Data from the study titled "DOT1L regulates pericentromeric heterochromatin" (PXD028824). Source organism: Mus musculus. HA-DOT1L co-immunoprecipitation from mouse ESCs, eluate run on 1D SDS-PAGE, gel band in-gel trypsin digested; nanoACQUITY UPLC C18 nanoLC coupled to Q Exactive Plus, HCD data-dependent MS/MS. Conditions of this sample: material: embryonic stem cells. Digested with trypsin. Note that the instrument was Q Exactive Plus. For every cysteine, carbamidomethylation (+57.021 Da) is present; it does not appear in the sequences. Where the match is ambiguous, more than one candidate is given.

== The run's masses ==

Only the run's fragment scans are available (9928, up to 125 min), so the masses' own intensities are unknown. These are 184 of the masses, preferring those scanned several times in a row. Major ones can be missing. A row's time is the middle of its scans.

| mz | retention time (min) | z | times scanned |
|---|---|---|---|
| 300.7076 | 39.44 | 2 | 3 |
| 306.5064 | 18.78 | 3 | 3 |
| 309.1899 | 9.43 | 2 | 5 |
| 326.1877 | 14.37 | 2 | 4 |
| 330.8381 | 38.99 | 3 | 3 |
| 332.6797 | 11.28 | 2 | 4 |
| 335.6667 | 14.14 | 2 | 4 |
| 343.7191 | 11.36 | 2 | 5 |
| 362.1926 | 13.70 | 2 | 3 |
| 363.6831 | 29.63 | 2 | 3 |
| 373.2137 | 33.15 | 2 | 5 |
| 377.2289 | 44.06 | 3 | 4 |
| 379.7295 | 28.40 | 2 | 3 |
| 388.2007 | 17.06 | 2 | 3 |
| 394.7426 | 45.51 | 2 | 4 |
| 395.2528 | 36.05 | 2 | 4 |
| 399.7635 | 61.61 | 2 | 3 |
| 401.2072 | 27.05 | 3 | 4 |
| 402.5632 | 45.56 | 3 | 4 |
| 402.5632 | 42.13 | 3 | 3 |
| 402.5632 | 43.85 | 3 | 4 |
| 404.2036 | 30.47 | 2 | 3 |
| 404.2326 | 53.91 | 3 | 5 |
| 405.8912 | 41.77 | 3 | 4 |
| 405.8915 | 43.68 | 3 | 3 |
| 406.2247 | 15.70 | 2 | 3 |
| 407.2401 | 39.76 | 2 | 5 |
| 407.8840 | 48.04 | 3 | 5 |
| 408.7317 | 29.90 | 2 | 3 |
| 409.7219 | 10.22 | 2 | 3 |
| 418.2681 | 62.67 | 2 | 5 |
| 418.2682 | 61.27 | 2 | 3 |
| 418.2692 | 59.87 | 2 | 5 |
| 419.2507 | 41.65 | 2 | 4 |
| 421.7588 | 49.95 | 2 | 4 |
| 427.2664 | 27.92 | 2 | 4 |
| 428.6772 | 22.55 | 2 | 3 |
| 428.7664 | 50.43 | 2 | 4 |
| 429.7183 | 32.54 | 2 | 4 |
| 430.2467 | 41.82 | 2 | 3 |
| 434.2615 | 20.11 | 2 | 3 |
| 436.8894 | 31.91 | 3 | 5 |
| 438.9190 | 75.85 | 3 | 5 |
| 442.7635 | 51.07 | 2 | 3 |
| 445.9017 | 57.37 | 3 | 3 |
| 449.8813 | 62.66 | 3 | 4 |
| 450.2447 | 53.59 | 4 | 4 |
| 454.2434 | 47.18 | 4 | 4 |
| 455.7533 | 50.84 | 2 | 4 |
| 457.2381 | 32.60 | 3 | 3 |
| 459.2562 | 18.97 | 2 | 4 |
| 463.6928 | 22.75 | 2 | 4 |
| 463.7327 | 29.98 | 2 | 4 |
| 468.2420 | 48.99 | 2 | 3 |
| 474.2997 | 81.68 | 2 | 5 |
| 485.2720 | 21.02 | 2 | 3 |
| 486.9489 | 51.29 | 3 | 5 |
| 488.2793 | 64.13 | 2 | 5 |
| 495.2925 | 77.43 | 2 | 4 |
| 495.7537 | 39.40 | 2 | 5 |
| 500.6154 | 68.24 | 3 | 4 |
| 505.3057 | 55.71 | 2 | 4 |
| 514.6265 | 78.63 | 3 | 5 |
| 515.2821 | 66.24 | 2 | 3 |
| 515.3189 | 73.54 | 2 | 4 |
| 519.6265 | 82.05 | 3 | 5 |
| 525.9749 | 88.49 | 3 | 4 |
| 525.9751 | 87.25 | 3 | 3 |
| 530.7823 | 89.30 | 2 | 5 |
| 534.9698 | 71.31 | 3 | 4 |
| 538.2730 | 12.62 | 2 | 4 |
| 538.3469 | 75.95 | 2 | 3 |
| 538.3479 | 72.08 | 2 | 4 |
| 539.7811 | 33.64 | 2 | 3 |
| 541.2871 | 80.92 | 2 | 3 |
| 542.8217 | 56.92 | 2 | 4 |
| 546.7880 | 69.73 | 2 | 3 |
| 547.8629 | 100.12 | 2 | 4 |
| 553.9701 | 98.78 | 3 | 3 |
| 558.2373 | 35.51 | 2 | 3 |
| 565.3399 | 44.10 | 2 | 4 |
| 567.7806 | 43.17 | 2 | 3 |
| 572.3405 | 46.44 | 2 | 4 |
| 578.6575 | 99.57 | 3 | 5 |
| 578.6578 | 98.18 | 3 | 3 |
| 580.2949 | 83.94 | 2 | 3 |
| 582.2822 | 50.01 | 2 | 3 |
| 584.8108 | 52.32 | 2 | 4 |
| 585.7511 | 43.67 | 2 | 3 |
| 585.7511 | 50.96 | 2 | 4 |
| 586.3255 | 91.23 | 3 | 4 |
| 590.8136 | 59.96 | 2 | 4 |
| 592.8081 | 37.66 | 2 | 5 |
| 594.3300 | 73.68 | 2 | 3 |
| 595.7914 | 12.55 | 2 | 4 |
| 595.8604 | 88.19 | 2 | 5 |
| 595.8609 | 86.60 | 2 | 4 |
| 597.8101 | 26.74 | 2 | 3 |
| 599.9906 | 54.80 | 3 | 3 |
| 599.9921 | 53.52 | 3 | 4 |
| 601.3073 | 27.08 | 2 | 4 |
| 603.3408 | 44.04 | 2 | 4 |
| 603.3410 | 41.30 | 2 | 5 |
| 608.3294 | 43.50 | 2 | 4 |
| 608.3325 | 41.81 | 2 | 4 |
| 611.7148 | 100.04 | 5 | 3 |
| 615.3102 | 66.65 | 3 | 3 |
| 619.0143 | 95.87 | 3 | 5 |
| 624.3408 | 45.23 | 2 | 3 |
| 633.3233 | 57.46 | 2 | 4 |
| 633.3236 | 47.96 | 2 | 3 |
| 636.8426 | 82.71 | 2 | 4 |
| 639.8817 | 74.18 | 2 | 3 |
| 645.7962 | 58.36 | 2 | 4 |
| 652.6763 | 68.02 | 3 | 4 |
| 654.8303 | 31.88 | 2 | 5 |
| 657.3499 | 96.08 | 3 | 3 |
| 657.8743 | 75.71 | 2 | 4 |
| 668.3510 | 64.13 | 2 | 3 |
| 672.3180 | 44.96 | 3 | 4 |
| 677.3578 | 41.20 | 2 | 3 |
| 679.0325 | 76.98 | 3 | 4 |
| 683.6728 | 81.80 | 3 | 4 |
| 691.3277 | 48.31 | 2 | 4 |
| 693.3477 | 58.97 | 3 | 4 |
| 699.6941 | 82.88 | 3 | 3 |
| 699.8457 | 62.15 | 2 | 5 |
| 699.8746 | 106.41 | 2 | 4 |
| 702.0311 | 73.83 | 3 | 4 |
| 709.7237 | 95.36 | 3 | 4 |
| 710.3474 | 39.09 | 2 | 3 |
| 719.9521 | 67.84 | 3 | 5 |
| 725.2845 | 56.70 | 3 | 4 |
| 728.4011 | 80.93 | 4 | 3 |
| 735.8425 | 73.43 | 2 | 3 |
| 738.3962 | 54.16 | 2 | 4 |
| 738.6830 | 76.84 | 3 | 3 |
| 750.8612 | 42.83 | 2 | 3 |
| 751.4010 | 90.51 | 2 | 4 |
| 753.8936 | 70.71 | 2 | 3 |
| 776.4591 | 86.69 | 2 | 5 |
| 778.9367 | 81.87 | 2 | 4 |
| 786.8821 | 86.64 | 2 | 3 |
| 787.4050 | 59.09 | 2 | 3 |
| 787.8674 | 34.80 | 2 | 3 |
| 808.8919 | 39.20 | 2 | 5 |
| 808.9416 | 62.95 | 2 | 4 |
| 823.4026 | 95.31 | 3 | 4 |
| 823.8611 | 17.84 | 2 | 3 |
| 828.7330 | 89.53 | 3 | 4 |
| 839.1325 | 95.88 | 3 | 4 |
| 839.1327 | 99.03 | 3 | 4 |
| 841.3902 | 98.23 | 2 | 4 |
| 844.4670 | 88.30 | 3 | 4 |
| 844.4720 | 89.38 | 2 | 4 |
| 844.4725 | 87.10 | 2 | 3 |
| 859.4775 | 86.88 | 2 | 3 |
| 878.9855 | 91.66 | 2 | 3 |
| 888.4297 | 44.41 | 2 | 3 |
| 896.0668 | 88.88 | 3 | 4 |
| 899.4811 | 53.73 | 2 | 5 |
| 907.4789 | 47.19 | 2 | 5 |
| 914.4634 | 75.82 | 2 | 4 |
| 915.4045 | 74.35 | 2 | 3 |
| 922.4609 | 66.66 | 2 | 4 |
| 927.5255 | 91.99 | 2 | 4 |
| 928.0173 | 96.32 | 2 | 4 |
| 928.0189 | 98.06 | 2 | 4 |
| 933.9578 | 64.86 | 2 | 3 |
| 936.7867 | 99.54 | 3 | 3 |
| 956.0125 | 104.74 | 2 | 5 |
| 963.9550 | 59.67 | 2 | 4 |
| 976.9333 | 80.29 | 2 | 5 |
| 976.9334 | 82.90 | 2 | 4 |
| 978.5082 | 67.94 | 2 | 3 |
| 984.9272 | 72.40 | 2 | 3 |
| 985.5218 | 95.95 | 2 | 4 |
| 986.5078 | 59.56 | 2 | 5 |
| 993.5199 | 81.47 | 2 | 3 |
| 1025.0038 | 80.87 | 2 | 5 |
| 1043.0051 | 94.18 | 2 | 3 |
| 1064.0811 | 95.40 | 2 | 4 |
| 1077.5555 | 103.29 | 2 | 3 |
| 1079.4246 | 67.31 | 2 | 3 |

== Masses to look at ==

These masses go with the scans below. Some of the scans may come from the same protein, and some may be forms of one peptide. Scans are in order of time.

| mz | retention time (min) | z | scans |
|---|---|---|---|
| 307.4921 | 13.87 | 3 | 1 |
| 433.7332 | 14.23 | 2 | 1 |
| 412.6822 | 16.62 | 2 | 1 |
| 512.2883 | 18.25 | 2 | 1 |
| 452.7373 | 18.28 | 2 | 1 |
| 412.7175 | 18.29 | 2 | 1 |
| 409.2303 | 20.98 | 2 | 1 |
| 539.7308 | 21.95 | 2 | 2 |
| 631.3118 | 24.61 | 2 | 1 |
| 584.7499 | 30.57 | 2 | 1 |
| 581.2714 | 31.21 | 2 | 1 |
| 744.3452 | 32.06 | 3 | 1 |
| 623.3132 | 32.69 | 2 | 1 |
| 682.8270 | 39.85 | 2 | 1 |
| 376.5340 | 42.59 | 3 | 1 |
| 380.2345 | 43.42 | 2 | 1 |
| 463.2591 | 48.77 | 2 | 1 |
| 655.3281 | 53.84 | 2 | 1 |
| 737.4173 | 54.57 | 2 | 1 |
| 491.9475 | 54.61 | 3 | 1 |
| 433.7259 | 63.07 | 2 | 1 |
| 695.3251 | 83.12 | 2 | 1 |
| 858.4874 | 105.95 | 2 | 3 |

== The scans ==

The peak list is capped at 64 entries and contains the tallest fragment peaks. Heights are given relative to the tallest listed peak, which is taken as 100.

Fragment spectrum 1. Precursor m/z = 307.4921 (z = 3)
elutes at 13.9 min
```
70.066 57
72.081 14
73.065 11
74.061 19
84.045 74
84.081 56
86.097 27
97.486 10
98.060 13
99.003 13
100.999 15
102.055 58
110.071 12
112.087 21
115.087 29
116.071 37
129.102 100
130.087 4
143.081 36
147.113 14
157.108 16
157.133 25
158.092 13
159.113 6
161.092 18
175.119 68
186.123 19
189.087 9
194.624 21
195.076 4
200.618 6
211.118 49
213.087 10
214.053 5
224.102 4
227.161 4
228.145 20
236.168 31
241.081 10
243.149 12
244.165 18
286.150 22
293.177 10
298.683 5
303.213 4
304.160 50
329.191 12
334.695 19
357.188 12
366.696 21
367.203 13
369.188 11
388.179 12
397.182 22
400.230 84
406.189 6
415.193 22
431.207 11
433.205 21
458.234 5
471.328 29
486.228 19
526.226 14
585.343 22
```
Top candidate: STM[+15.9949]GKPQR
Reliability: 95%
Not ruled out: none found
Identified fragments:
| m/z | ion |
|---|---|
| 70.07 | immonium P |
| 74.06 | immonium T |
| 84.05 | immonium Q-NH3 |
| 84.08 | immonium K-NH3 |
| 112.09 | immonium R-NH3 |
| 157.11 | y1-H2O |
| 158.09 | y1-NH3 |
| 161.09 | a2 |
| 175.12 | y1 |
| 189.09 | b2 |
| 200.62 | y3(2+) |
| 286.15 | y2-NH3 |
| 293.18 | y5(2+) |
| 334.70 | y6-CH4SO(2+) |
| 366.70 | y6(2+) |
| 400.23 | y3 |
| 585.34 | y5 |

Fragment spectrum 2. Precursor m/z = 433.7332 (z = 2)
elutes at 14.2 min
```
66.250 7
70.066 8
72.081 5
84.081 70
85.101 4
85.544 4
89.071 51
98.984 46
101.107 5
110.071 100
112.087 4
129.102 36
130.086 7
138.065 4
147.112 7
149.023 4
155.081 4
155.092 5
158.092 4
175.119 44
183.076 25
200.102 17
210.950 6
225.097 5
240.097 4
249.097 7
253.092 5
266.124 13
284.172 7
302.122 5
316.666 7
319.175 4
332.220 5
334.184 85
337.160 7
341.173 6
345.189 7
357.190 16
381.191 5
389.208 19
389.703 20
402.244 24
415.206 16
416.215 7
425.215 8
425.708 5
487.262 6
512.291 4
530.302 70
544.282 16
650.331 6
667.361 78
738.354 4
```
Top candidate: AQHQLNR
Reliability: 95%
Not ruled out: none found
Identified fragments:
| m/z | ion |
|---|---|
| 110.07 | immonium H |
| 112.09 | immonium R-NH3 |
| 158.09 | y1-NH3 |
| 175.12 | y1 |
| 183.08 | b2-NH3 |
| 200.10 | b2 |
| 266.12 | int. QH |
| 334.18 | y5(2+) |
| 337.16 | b3 |
| 389.70 | y6-NH3(2+) |
| 402.24 | y3 |
| 425.22 | p-NH3(2+) |
| 512.29 | y4-H2O |
| 530.30 | y4 |
| 650.33 | y5-NH3 |
| 667.36 | y5 |

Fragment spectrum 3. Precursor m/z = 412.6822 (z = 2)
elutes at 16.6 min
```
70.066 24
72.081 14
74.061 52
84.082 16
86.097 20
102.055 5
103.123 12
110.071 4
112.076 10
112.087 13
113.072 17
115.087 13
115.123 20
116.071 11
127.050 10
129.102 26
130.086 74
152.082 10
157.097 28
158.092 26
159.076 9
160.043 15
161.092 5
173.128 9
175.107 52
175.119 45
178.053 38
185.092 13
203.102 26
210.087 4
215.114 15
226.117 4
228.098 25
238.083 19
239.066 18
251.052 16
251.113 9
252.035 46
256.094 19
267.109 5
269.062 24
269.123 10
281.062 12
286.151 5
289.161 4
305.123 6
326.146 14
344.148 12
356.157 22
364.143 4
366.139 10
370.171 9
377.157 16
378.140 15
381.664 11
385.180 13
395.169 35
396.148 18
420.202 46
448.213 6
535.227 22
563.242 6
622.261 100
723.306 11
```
Top candidate: TTSDMNR
Reliability: 99%
Not ruled out: none found
Identified fragments:
| m/z | ion |
|---|---|
| 74.06 | a1 |
| 112.09 | immonium R-NH3 |
| 158.09 | y1-NH3 |
| 175.11 | a2 |
| 175.12 | y1 |
| 185.09 | b2-H2O |
| 203.10 | b2 |
| 289.16 | y2 |
| 420.20 | y3 |
| 535.23 | y4 |
| 622.26 | y5 |
| 723.31 | y6 |

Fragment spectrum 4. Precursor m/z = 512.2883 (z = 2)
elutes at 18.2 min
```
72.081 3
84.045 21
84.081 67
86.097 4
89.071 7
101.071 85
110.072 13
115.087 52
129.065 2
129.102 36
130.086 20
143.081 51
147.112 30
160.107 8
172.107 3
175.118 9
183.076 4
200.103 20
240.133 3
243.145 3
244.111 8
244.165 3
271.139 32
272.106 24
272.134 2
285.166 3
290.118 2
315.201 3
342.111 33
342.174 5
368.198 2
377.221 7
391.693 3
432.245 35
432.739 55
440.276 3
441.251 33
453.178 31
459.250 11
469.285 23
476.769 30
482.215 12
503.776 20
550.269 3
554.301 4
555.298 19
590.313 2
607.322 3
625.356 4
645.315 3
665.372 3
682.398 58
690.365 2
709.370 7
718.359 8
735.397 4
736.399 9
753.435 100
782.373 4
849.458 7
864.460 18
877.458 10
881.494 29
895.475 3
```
Top candidate: AAQAGRPGPAK
Reliability: 99%
Not ruled out: none found
Identified fragments:
| m/z | ion |
|---|---|
| 84.05 | immonium Q-NH3 |
| 84.08 | immonium K-NH3 |
| 101.07 | immonium Q |
| 115.09 | a2 |
| 129.07 | int. AG |
| 129.10 | y1-H2O |
| 130.09 | y1-NH3 |
| 143.08 | b2 |
| 147.11 | y1 |
| 172.11 | int. AQ-CO |
| 200.10 | int. AQ |
| 243.15 | a3 |
| 271.14 | b3 |
| 285.17 | int. AGR |
| 315.20 | y3 |
| 342.17 | b4 |
| 377.22 | y8(2+) |
| 432.74 | y9-NH3(2+) |
| 441.25 | y9(2+) |
| 476.77 | y10(2+) |
| 503.78 | p-NH3(2+) |
| 555.30 | b6 |
| 665.37 | y7-NH3 |
| 682.40 | y7 |
| 709.37 | b8 |
| 753.44 | y8 |
| 864.46 | y9-NH3 |
| 877.46 | b10 |
| 881.49 | y9 |

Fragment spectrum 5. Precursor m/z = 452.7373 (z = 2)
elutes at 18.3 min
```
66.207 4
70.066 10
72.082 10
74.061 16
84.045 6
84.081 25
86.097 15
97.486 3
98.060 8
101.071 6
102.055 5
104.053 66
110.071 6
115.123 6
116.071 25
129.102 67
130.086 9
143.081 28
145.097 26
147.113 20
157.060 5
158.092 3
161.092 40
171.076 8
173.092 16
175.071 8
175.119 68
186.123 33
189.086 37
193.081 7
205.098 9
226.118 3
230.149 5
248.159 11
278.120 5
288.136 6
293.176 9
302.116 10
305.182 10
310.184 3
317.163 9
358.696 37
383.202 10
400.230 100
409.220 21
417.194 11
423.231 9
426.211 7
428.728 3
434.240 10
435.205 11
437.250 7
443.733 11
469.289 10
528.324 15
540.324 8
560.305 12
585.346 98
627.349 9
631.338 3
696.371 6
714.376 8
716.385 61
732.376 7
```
Relative to scan 1, this peptide measures about 15.99 Da lighter. Recurring here: that scan's b2, y1, y3, y5 and y5(2+). Moved by the same mass, divided by the ion's charge: scan 1's y6(2+) to 358.70.
Top candidate: STMGKPQR
Reliability: 99%
Not ruled out: none found
Identified fragments:
| m/z | ion |
|---|---|
| 70.07 | immonium P |
| 74.06 | immonium T |
| 84.05 | immonium Q-NH3 |
| 84.08 | immonium K-NH3 |
| 101.07 | immonium Q |
| 104.05 | immonium M |
| 158.09 | y1-NH3 |
| 161.09 | a2 |
| 171.08 | b2-H2O |
| 175.12 | y1 |
| 186.12 | int. GK |
| 189.09 | b2 |
| 226.12 | int. PQ |
| 293.18 | y5(2+) |
| 302.12 | b3-H2O |
| 317.16 | int. MGK |
| 358.70 | y6(2+) |
| 383.20 | y3-NH3 |
| 400.23 | y3 |
| 409.22 | y7(2+) |
| 443.73 | p-H2O(2+) |
| 528.32 | y4 |
| 585.35 | y5 |
| 716.39 | y6 |

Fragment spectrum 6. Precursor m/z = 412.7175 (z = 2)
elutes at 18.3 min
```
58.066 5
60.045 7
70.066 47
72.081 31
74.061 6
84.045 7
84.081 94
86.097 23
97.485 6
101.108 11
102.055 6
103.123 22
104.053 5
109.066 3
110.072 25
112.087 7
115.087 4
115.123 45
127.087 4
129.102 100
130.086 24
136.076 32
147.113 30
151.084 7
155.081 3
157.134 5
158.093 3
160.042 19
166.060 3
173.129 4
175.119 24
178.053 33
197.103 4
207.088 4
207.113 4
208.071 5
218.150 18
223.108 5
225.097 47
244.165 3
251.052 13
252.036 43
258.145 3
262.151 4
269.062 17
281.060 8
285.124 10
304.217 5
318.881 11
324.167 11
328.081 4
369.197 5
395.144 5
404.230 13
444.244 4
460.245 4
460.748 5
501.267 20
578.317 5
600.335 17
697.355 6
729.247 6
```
Top candidate: SHVGPEAK
Reliability: 99%
Not ruled out: none found
Identified fragments:
| m/z | ion |
|---|---|
| 60.05 | a1 |
| 70.07 | immonium P |
| 72.08 | immonium V |
| 84.05 | immonium E-H2O |
| 84.08 | immonium K-NH3 |
| 101.11 | immonium K |
| 102.06 | immonium E |
| 110.07 | immonium H |
| 129.10 | y1-H2O |
| 130.09 | y1-NH3 |
| 147.11 | y1 |
| 197.10 | a2 |
| 207.09 | b2-H2O |
| 218.15 | y2 |
| 225.10 | b2 |
| 324.17 | b3 |
| 369.20 | y7(2+) |
| 444.24 | y4 |
| 501.27 | y5 |
| 600.34 | y6 |

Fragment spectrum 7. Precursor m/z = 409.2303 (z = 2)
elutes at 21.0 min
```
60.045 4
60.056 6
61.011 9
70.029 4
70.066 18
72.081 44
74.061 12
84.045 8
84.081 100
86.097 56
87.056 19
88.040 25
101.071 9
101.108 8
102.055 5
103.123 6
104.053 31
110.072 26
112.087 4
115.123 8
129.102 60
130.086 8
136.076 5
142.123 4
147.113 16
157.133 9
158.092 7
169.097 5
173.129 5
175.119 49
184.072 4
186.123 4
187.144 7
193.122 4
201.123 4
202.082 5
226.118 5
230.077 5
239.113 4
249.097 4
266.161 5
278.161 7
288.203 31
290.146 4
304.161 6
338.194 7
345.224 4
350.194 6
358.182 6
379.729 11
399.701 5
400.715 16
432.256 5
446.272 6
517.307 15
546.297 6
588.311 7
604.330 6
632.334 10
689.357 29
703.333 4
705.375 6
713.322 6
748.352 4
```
Top candidate: KGDAASLR
Reliability: 99%
Not ruled out: none found
Identified fragments:
| m/z | ion |
|---|---|
| 60.05 | immonium S |
| 84.08 | immonium K-NH3 |
| 86.10 | immonium L/I |
| 88.04 | immonium D |
| 101.11 | a1 |
| 112.09 | immonium R-NH3 |
| 158.09 | y1-NH3 |
| 169.10 | b2-NH3 |
| 175.12 | y1 |
| 186.12 | b2 |
| 288.20 | y2 |
| 400.72 | p-NH3(2+) |
| 446.27 | y4 |
| 517.31 | y5 |
| 632.33 | y6 |
| 689.36 | y7 |

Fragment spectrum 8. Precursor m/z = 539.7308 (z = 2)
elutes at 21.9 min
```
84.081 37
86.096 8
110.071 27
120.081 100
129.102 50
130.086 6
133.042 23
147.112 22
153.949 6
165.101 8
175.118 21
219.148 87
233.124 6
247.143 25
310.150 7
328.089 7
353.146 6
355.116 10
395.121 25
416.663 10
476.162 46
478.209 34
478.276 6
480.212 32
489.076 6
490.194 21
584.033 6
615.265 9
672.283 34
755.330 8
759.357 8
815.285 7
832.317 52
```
Top candidate: VFCGHCGNK
Reliability: 99%
Not ruled out: none found
Identified fragments:
| m/z | ion |
|---|---|
| 84.08 | immonium K-NH3 |
| 110.07 | immonium H |
| 120.08 | immonium F |
| 129.10 | y1-H2O |
| 130.09 | y1-NH3 |
| 133.04 | immonium C(cam) |
| 147.11 | y1 |
| 219.15 | a2 |
| 247.14 | b2 |
| 355.12 | int. CGH |
| 416.66 | y7(2+) |
| 478.21 | y4 |
| 490.19 | y8(2+) |
| 615.27 | y5 |
| 672.28 | y6 |
| 815.29 | y7-NH3 |
| 832.32 | y7 |

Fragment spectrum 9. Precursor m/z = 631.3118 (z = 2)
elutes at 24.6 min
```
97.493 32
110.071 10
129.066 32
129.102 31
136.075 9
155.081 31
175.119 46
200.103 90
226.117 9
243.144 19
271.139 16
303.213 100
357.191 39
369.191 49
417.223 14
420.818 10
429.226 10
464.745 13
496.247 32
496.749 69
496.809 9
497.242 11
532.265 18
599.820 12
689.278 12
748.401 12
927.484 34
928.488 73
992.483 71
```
Top candidate: AGAAPM[+15.9949]ETVDKR
Reliability: 90%
Not ruled out: none found
Identified fragments:
| m/z | ion |
|---|---|
| 129.07 | b2 |
| 175.12 | y1 |
| 200.10 | b3 |
| 243.14 | a4 |
| 271.14 | b4 |
| 303.21 | y2 |
| 496.25 | y8(2+) |
| 689.28 | int. PM[+15.9949]ETVD |
| 927.48 | y8-CH4SO |

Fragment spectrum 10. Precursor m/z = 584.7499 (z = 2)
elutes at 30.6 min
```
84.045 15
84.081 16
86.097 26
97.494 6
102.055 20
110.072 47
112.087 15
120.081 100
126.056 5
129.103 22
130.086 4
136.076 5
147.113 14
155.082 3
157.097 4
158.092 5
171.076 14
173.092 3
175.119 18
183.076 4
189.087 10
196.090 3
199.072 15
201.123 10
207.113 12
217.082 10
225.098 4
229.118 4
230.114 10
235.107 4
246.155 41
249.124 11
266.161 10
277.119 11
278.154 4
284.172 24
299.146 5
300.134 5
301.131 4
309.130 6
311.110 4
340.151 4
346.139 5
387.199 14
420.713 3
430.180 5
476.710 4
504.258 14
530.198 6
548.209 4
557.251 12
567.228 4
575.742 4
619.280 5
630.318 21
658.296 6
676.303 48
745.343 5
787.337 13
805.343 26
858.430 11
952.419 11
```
Top candidate: ESFEGDGYHK
Reliability: 99%
Not ruled out: none found
Identified fragments:
| m/z | ion |
|---|---|
| 84.05 | immonium E-H2O |
| 84.08 | immonium K-NH3 |
| 102.06 | a1 |
| 110.07 | immonium H |
| 120.08 | immonium F |
| 129.10 | y1-H2O |
| 130.09 | y1-NH3 |
| 136.08 | immonium Y |
| 147.11 | y1 |
| 189.09 | a2 |
| 199.07 | b2-H2O |
| 207.11 | int. SF-CO |
| 217.08 | b2 |
| 235.11 | int. SF |
| 249.12 | int. FE-CO |
| 266.16 | y2-H2O |
| 277.12 | int. FE |
| 284.17 | y2 |
| 301.13 | int. YH |
| 346.14 | b3-H2O |
| 476.71 | y8(2+) |
| 504.26 | y4 |
| 575.74 | p-H2O(2+) |
| 619.28 | y5 |
| 658.30 | y6-H2O |
| 676.30 | y6 |
| 787.34 | y7-H2O |
| 805.34 | y7 |
| 952.42 | y8 |

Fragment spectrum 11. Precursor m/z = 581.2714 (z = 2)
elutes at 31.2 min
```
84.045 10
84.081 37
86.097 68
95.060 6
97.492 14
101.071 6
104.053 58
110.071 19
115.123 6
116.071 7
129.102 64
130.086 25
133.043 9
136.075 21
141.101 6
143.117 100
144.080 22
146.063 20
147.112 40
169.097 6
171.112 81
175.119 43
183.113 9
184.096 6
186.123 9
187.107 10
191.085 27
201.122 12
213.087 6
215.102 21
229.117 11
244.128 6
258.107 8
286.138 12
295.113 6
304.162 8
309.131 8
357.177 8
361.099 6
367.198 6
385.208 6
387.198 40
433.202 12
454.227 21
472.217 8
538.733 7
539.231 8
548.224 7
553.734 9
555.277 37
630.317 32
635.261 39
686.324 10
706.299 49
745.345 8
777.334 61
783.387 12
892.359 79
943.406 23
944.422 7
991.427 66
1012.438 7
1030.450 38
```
Top candidate: AVVDAASDEER
Reliability: 99%
Not ruled out: none found
Identified fragments:
| m/z | ion |
|---|---|
| 84.05 | immonium E-H2O |
| 143.12 | a2 |
| 171.11 | b2 |
| 175.12 | y1 |
| 258.11 | int. DAA |
| 286.14 | int. VDA |
| 304.16 | y2 |
| 309.13 | y5-H2O(2+) |
| 357.18 | int. VDAA |
| 367.20 | b4-H2O |
| 385.21 | b4 |
| 433.20 | y3 |
| 548.22 | y4 |
| 635.26 | y5 |
| 706.30 | y6 |
| 777.33 | y7 |
| 892.36 | y8 |
| 991.43 | y9 |

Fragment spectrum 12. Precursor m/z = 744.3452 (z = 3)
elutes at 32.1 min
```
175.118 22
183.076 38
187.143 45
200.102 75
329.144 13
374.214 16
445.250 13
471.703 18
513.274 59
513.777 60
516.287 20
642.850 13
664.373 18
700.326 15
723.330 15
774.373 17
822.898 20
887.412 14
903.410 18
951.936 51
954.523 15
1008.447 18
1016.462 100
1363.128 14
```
Top candidate: AQEEEAKRQEEEEEAAAQR
Reliability: 99%
Not ruled out: none found
Identified fragments:
| m/z | ion |
|---|---|
| 175.12 | y1 |
| 183.08 | b2-NH3 |
| 200.10 | b2 |
| 329.14 | b3 |
| 374.21 | y3 |
| 445.25 | y4 |
| 516.29 | y5 |
| 723.33 | y12(2+) |
| 774.37 | y7 |
| 822.90 | y14(2+) |
| 887.41 | y15(2+) |
| 903.41 | y8 |
| 951.94 | y16(2+) |
| 1016.46 | y17(2+) |

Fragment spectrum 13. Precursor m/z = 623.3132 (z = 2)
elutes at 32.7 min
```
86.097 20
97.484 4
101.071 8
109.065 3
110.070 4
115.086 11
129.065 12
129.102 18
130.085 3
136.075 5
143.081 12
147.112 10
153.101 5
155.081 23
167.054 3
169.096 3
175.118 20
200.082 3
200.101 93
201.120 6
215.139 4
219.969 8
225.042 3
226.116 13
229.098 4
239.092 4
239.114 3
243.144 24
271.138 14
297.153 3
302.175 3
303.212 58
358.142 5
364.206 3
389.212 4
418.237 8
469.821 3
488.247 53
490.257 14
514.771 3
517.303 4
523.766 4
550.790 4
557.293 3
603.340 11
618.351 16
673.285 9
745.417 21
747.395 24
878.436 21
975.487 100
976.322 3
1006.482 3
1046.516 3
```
Relative to scan 9, the neutral mass is about 16.00 Da lighter. The peaks in common include that scan's b2, b3, b4, y1 and y2. Moved by the same mass, divided by the ion's charge: that scan's y8(2+) to 488.25.
Top candidate: AGAAPMETVDKR
Reliability: 90%
Not ruled out: none found
Identified fragments:
| m/z | ion |
|---|---|
| 101.07 | a2 |
| 115.09 | int. AA-CO |
| 129.07 | b2 |
| 143.08 | int. AA |
| 169.10 | int. AP |
| 175.12 | y1 |
| 200.10 | b3 |
| 201.12 | int. TV |
| 229.10 | int. PM |
| 243.14 | a4 |
| 271.14 | b4 |
| 297.15 | int. GAAP |
| 303.21 | y2 |
| 358.14 | int. PME |
| 418.24 | y3 |
| 488.25 | y8(2+) |
| 517.30 | y4 |
| 523.77 | y9(2+) |
| 618.35 | y5 |
| 673.29 | int. PMETVD |
| 747.40 | y6 |
| 878.44 | y7 |
| 975.49 | y8 |
| 1046.52 | y9 |

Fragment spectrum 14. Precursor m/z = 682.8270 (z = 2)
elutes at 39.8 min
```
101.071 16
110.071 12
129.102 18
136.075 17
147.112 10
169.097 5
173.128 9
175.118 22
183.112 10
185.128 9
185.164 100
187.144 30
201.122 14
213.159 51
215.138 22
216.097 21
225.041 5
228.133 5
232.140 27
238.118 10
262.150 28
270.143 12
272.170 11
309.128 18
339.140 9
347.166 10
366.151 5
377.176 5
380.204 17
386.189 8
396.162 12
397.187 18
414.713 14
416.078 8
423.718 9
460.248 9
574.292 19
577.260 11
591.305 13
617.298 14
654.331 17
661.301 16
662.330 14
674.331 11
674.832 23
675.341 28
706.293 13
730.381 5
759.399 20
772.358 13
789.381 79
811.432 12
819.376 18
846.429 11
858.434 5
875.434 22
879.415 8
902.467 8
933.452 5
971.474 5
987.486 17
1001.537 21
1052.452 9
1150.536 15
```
Top candidate: M[+15.9949]SLDINTVQDGR
Reliability: 99%
Not ruled out: none found
Identified fragments:
| m/z | ion |
|---|---|
| 101.07 | immonium Q |
| 175.12 | y1 |
| 232.14 | y2 |
| 347.17 | y3 |
| 386.19 | y7-H2O(2+) |
| 574.29 | y5 |
| 675.34 | y6 |
| 772.36 | y7-NH3 |
| 789.38 | y7 |
| 902.47 | y8 |

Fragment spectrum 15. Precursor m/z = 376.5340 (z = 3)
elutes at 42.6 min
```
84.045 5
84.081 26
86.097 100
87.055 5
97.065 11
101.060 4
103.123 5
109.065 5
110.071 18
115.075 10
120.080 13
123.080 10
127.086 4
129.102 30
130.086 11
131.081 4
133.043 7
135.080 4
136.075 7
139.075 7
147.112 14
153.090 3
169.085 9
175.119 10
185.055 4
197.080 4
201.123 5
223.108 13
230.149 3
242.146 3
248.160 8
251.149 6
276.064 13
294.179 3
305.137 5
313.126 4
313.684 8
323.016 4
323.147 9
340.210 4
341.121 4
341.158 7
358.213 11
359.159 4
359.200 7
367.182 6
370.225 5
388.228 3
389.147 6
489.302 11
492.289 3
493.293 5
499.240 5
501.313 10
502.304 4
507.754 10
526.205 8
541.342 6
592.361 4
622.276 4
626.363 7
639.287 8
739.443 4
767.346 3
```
Top candidate: ICDLHLQTK
Reliability: 99%
Not ruled out: none found
Identified fragments:
| m/z | ion |
|---|---|
| 84.05 | immonium Q-NH3 |
| 84.08 | immonium K-NH3 |
| 86.10 | immonium L/I |
| 110.07 | immonium H |
| 129.10 | y1-H2O |
| 130.09 | y1-NH3 |
| 133.04 | immonium C(cam) |
| 147.11 | y1 |
| 230.15 | y2-H2O |
| 248.16 | y2 |
| 251.15 | int. LH |
| 276.06 | int. CD |
| 313.68 | y5(2+) |
| 370.23 | y6(2+) |
| 389.15 | b3 |
| 489.30 | y4 |
| 492.29 | int. LHLQ |
| 499.24 | y8-NH3(2+) |
| 507.75 | y8(2+) |
| 526.21 | int. CDLH |
| 626.36 | y5 |
| 639.29 | b5 |
| 739.44 | y6 |

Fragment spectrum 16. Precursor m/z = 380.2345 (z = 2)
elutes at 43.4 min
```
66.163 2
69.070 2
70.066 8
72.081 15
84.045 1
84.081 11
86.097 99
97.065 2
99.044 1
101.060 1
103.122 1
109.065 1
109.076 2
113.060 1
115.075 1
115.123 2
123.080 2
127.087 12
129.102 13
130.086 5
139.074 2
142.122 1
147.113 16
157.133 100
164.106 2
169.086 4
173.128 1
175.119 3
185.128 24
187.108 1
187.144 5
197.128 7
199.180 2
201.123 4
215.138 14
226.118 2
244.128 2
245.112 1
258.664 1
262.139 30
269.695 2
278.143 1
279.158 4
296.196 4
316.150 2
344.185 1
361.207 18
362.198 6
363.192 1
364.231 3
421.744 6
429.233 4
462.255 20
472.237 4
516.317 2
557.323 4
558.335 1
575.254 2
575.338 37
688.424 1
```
Top candidate: AILTVDK
Reliability: 99%
Not ruled out: none found
Identified fragments:
| m/z | ion |
|---|---|
| 72.08 | immonium V |
| 84.08 | immonium K-NH3 |
| 86.10 | immonium L/I |
| 129.10 | y1-H2O |
| 130.09 | y1-NH3 |
| 147.11 | y1 |
| 157.13 | a2 |
| 173.13 | int. TV-CO |
| 185.13 | b2 |
| 187.14 | int. LT-CO |
| 197.13 | int. LT-H2O |
| 201.12 | int. TV |
| 215.14 | int. LT |
| 244.13 | y2-H2O |
| 245.11 | y2-NH3 |
| 262.14 | y2 |
| 316.15 | int. TVD |
| 344.19 | y3-NH3 |
| 361.21 | y3 |
| 429.23 | int. LTVD |
| 462.26 | y4 |
| 557.32 | y5-H2O |
| 575.34 | y5 |
| 688.42 | y6 |

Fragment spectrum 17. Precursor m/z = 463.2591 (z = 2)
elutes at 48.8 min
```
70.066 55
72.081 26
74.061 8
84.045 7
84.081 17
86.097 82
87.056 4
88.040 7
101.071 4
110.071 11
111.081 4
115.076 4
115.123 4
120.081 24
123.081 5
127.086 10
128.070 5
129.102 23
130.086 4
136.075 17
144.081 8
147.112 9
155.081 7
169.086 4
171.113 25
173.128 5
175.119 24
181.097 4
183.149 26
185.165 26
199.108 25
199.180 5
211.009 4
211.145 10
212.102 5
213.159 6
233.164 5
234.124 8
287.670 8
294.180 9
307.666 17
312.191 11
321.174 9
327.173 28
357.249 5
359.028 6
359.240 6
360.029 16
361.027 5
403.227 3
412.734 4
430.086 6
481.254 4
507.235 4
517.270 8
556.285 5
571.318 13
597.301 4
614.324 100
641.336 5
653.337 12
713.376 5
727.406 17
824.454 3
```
Top candidate: TPLPNIDR
Reliability: 99%
Not ruled out: none found
Identified fragments:
| m/z | ion |
|---|---|
| 70.07 | immonium P |
| 74.06 | a1 |
| 86.10 | immonium L/I |
| 87.06 | immonium N |
| 88.04 | immonium D |
| 171.11 | a2 |
| 175.12 | y1 |
| 181.10 | b2-H2O |
| 183.15 | int. PL-CO |
| 199.11 | b2 |
| 211.15 | int. PL |
| 212.10 | int. PN |
| 294.18 | b3-H2O |
| 307.67 | y5(2+) |
| 312.19 | b3 |
| 403.23 | y3 |
| 412.73 | y7(2+) |
| 517.27 | y4 |
| 597.30 | y5-NH3 |
| 614.32 | y5 |
| 727.41 | y6 |
| 824.45 | y7 |

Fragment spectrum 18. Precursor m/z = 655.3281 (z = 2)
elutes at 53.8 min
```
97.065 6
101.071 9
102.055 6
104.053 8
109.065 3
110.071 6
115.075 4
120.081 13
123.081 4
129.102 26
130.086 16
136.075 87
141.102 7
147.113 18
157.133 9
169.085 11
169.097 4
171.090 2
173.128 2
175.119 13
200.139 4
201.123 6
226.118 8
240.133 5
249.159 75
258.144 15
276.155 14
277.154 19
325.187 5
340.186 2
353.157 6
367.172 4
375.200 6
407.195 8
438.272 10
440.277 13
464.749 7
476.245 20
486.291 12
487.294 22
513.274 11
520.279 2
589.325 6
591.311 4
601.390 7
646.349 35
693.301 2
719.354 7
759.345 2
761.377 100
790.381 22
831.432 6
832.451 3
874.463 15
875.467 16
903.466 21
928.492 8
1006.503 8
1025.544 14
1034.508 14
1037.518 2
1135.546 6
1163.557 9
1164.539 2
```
Top candidate: YRDNVAALMEK
Reliability: 90%
Not ruled out: none found
Identified fragments:
| m/z | ion |
|---|---|
| 102.06 | immonium E |
| 104.05 | immonium M |
| 129.10 | y1-H2O |
| 130.09 | y1-NH3 |
| 136.08 | immonium Y |
| 147.11 | y1 |
| 258.14 | y2-H2O |
| 276.16 | y2 |
| 407.20 | y3 |
| 520.28 | y4 |
| 591.31 | y5 |
| 719.35 | b6 |
| 790.38 | b7 |
| 875.47 | y8 |
| 903.47 | b8 |
| 1034.51 | b9 |
| 1163.56 | b10 |

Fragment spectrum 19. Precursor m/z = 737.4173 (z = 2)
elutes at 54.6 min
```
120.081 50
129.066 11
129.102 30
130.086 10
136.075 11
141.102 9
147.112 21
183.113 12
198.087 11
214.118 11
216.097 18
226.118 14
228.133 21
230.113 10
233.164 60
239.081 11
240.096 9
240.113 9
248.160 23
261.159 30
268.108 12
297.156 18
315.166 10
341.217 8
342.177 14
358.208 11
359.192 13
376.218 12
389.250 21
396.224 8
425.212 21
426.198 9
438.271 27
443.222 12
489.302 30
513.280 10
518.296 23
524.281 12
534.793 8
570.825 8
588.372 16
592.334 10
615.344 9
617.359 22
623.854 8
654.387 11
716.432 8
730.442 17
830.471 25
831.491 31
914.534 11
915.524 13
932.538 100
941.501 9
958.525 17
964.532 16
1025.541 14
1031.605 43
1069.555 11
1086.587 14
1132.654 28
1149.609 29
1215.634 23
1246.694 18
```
Top candidate: AGVNTVTTLVENKK
Reliability: 99%
Not ruled out: none found
Identified fragments:
| m/z | ion |
|---|---|
| 129.07 | b2 |
| 129.10 | y1-H2O |
| 130.09 | y1-NH3 |
| 147.11 | y1 |
| 198.09 | int. NT-H2O |
| 214.12 | int. VN |
| 216.10 | int. NT |
| 228.13 | b3 |
| 297.16 | int. VNT-H2O |
| 315.17 | int. VNT |
| 342.18 | b4 |
| 389.25 | y3 |
| 425.21 | b5-H2O |
| 426.20 | b5-NH3 |
| 443.22 | b5 |
| 518.30 | y4 |
| 524.28 | b6-H2O |
| 615.34 | y11-NH3(2+) |
| 617.36 | y5 |
| 623.85 | y11(2+) |
| 730.44 | y6 |
| 831.49 | y7 |
| 914.53 | y8-H2O |
| 932.54 | y8 |
| 1031.61 | y9 |
| 1132.65 | y10 |
| 1246.69 | y11 |
Apparently also in the isolation window: FLEQQNQVLQTK, 2+, precursor 738.40. Ions: y2 248.16, b2 261.16, y3 376.22, y4 489.30, y5 588.37, y6 716.43, y7 830.47, y8 958.53, y9 1086.59, y10 1215.63

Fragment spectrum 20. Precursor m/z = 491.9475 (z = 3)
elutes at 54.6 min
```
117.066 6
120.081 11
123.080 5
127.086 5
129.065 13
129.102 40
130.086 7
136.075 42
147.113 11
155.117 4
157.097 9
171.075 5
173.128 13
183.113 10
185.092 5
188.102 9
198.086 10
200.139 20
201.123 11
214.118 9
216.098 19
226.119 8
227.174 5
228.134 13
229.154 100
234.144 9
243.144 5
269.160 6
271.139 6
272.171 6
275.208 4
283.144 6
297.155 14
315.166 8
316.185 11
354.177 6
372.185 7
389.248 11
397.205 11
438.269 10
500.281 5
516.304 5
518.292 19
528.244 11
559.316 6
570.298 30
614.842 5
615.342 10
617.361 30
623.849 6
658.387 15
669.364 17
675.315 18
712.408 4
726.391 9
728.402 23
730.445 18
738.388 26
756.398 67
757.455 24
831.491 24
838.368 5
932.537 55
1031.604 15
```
Same neutral mass as scan 19, at another charge and at about the same time. Recurring here: that scan's y3, y4, y5, y6, y7, y8, y9 and y11(2+).
Top candidate: AGVNTVTTLVENKK
Reliability: 99%
Not ruled out: none found
Identified fragments:
| m/z | ion |
|---|---|
| 129.07 | b2 |
| 129.10 | y1-H2O |
| 130.09 | y1-NH3 |
| 147.11 | y1 |
| 200.14 | a3 |
| 228.13 | b3 |
| 271.14 | int. GVN |
| 275.21 | y2 |
| 297.16 | int. VNT-H2O |
| 315.17 | int. VNT |
| 316.19 | int. TTL |
| 354.18 | int. ENK-H2O |
| 372.19 | int. ENK |
| 389.25 | y3 |
| 500.28 | y4-H2O |
| 516.30 | y9(2+) |
| 518.29 | y4 |
| 614.84 | y11-H2O(2+) |
| 615.34 | y11-NH3(2+) |
| 617.36 | y5 |
| 623.85 | y11(2+) |
| 730.45 | y6 |
| 831.49 | y7 |
| 932.54 | y8 |
| 1031.60 | y9 |

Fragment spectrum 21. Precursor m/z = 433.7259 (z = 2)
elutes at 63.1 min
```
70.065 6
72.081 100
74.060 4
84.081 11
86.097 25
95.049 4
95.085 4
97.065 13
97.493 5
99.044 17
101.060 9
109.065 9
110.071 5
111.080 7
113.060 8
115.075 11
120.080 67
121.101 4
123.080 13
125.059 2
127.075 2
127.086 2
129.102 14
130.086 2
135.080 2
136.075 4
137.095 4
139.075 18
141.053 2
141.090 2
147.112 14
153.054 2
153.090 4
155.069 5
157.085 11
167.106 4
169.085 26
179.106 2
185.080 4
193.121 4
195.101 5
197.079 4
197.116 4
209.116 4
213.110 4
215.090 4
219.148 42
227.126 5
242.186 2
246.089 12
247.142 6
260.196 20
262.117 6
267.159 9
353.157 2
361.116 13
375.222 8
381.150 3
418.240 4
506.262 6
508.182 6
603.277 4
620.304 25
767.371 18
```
Top candidate: VFNMDLK
Reliability: 99%
Not ruled out: none found
Identified fragments:
| m/z | ion |
|---|---|
| 72.08 | immonium V |
| 84.08 | immonium K-NH3 |
| 86.10 | immonium L/I |
| 120.08 | immonium F |
| 129.10 | y1-H2O |
| 130.09 | y1-NH3 |
| 147.11 | y1 |
| 219.15 | a2 |
| 242.19 | y2-H2O |
| 246.09 | int. NM |
| 247.14 | b2 |
| 260.20 | y2 |
| 262.12 | int. FN |
| 361.12 | int. NMD |
| 375.22 | y3 |
| 506.26 | y4 |
| 508.18 | int. FNMD |
| 603.28 | y5-NH3 |
| 620.30 | y5 |
| 767.37 | y6 |

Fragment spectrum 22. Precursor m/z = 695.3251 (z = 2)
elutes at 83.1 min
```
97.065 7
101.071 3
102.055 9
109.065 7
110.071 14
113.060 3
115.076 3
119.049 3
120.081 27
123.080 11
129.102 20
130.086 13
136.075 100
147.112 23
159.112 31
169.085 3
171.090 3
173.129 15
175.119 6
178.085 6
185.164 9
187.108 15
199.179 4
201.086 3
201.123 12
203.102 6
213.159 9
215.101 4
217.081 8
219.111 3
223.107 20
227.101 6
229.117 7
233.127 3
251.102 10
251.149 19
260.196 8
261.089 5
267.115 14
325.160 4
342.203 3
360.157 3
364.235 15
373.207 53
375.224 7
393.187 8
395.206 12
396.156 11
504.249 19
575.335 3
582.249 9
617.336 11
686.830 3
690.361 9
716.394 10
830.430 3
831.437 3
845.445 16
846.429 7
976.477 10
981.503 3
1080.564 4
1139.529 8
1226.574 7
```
Top candidate: YSYMEVIMPEK
Reliability: 99%
Not ruled out: none found
Identified fragments:
| m/z | ion |
|---|---|
| 102.06 | immonium E |
| 129.10 | y1-H2O |
| 130.09 | y1-NH3 |
| 136.08 | immonium Y |
| 147.11 | y1 |
| 185.16 | int. VI-CO |
| 201.12 | int. EV-CO |
| 213.16 | int. VI |
| 223.11 | a2 |
| 227.10 | int. PE |
| 229.12 | int. EV |
| 251.10 | b2 |
| 261.09 | int. ME |
| 342.20 | int. EVI |
| 360.16 | int. MEV |
| 373.21 | y3 |
| 396.16 | b3-H2O |
| 504.25 | y4 |
| 617.34 | y5 |
| 716.39 | y6 |
| 845.45 | y7 |
| 976.48 | y8 |
| 1139.53 | y9 |
| 1226.57 | y10 |

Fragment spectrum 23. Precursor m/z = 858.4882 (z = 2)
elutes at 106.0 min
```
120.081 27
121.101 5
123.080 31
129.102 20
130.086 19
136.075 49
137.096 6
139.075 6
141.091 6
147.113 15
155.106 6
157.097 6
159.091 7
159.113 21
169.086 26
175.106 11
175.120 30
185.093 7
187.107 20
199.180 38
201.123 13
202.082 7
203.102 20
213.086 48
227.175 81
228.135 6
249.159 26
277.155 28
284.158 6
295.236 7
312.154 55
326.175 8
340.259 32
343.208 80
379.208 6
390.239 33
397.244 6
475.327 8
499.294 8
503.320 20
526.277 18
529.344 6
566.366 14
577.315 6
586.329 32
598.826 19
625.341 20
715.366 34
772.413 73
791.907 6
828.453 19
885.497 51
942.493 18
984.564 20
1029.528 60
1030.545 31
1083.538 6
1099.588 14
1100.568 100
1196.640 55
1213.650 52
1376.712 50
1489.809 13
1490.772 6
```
Top candidate: LLIYLASNLESGVPAR
Reliability: 99%
Not ruled out: none found
Identified fragments:
| m/z | ion |
|---|---|
| 129.10 | int. GV-CO |
| 136.08 | immonium Y |
| 157.10 | int. GV |
| 175.12 | y1 |
| 199.18 | a2 |
| 202.08 | int. SN |
| 227.18 | b2 |
| 228.14 | int. NL |
| 249.16 | int. IY-CO |
| 277.16 | int. IY |
| 340.26 | b3 |
| 343.21 | y3 |
| 390.24 | int. LIY |
| 475.33 | a4 |
| 499.29 | y5 |
| 503.32 | b4 |
| 586.33 | y6 |
| 715.37 | y7 |
| 828.45 | y8 |
| 942.49 | y9 |
| 984.56 | b9-NH3 |
| 1029.53 | y10 |
| 1083.54 | y11-NH3 |
| 1100.57 | y11 |
| 1213.65 | y12 |
| 1376.71 | y13 |
| 1489.81 | y14 |

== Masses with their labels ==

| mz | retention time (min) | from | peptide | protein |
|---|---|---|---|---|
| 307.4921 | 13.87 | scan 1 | STM[+15.9949]GKPQR | Rpl10a |
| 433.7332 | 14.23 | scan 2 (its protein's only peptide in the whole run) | AQHQLNR | Tomt (rests on one peptide) |
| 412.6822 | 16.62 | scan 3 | TTSDMNR | Nob1 |
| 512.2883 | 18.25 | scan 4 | AAQAGRPGPAK | Vrk1 |
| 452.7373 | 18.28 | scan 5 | STMGKPQR | Rpl10a |
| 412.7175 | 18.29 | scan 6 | SHVGPEAK | Klhdc4 |
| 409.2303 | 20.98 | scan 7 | KGDAASLR | Gemin5 |
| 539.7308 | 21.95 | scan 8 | VFCGHCGNK | Nob1 |
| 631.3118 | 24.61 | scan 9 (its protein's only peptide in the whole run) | AGAAPM[+15.9949]ETVDKR | Selenoh (rests on one peptide) |
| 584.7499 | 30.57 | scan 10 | ESFEGDGYHK | Ifi202 |
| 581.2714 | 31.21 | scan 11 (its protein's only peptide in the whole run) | AVVDAASDEER | Hpf1 (rests on one peptide) |
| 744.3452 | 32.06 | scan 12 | AQEEEAKRQEEEEEAAAQR | Spout1 |
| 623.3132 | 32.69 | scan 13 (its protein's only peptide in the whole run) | AGAAPMETVDKR | Selenoh (rests on one peptide) |
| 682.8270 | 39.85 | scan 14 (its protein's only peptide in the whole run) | M[+15.9949]SLDINTVQDGR | Topbp1 (rests on one peptide) |
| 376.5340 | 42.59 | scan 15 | ICDLHLQTK | Ifi202 |
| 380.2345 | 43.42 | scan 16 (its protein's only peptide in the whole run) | AILTVDK | IgA heavy chain VDJ region (X5J5I0) (rests on one peptide) |
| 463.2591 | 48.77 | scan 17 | TPLPNIDR | Nob1 |
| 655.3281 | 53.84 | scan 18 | YRDNVAALMEK | Vrk1 |
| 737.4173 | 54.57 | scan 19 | AGVNTVTTLVENKK | Rpl7a |
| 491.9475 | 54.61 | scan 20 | AGVNTVTTLVENKK | Rpl7a |
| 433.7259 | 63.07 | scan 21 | VFNMDLK | Ifi202 |
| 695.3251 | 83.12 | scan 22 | YSYMEVIMPEK | Ifi202 |
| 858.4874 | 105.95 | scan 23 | LLIYLASNLESGVPAR | Ig kappa chain V-III region MOPC 63 (P01661) |

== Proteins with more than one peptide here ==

- Scans 3, 8 and 17: 3 peptides of RNA-binding protein NOB1 (Nob1, Q8BW10). These scans cover residues 163-170 and 267-282 of its 403 residues.
- Scans 4 and 18: 2 peptides of Serine/threonine-protein kinase VRK1 (Vrk1, Q80X41). These scans cover residues 6-16 and 278-288 of its 440 residues.
- Scans 10, 15, 21 and 22: 4 peptides of Interferon-activable protein 202 (Ifi202, Q9R002). These scans cover residues 98-104, 248-257, 356-364 and 435-445 of its 445 residues.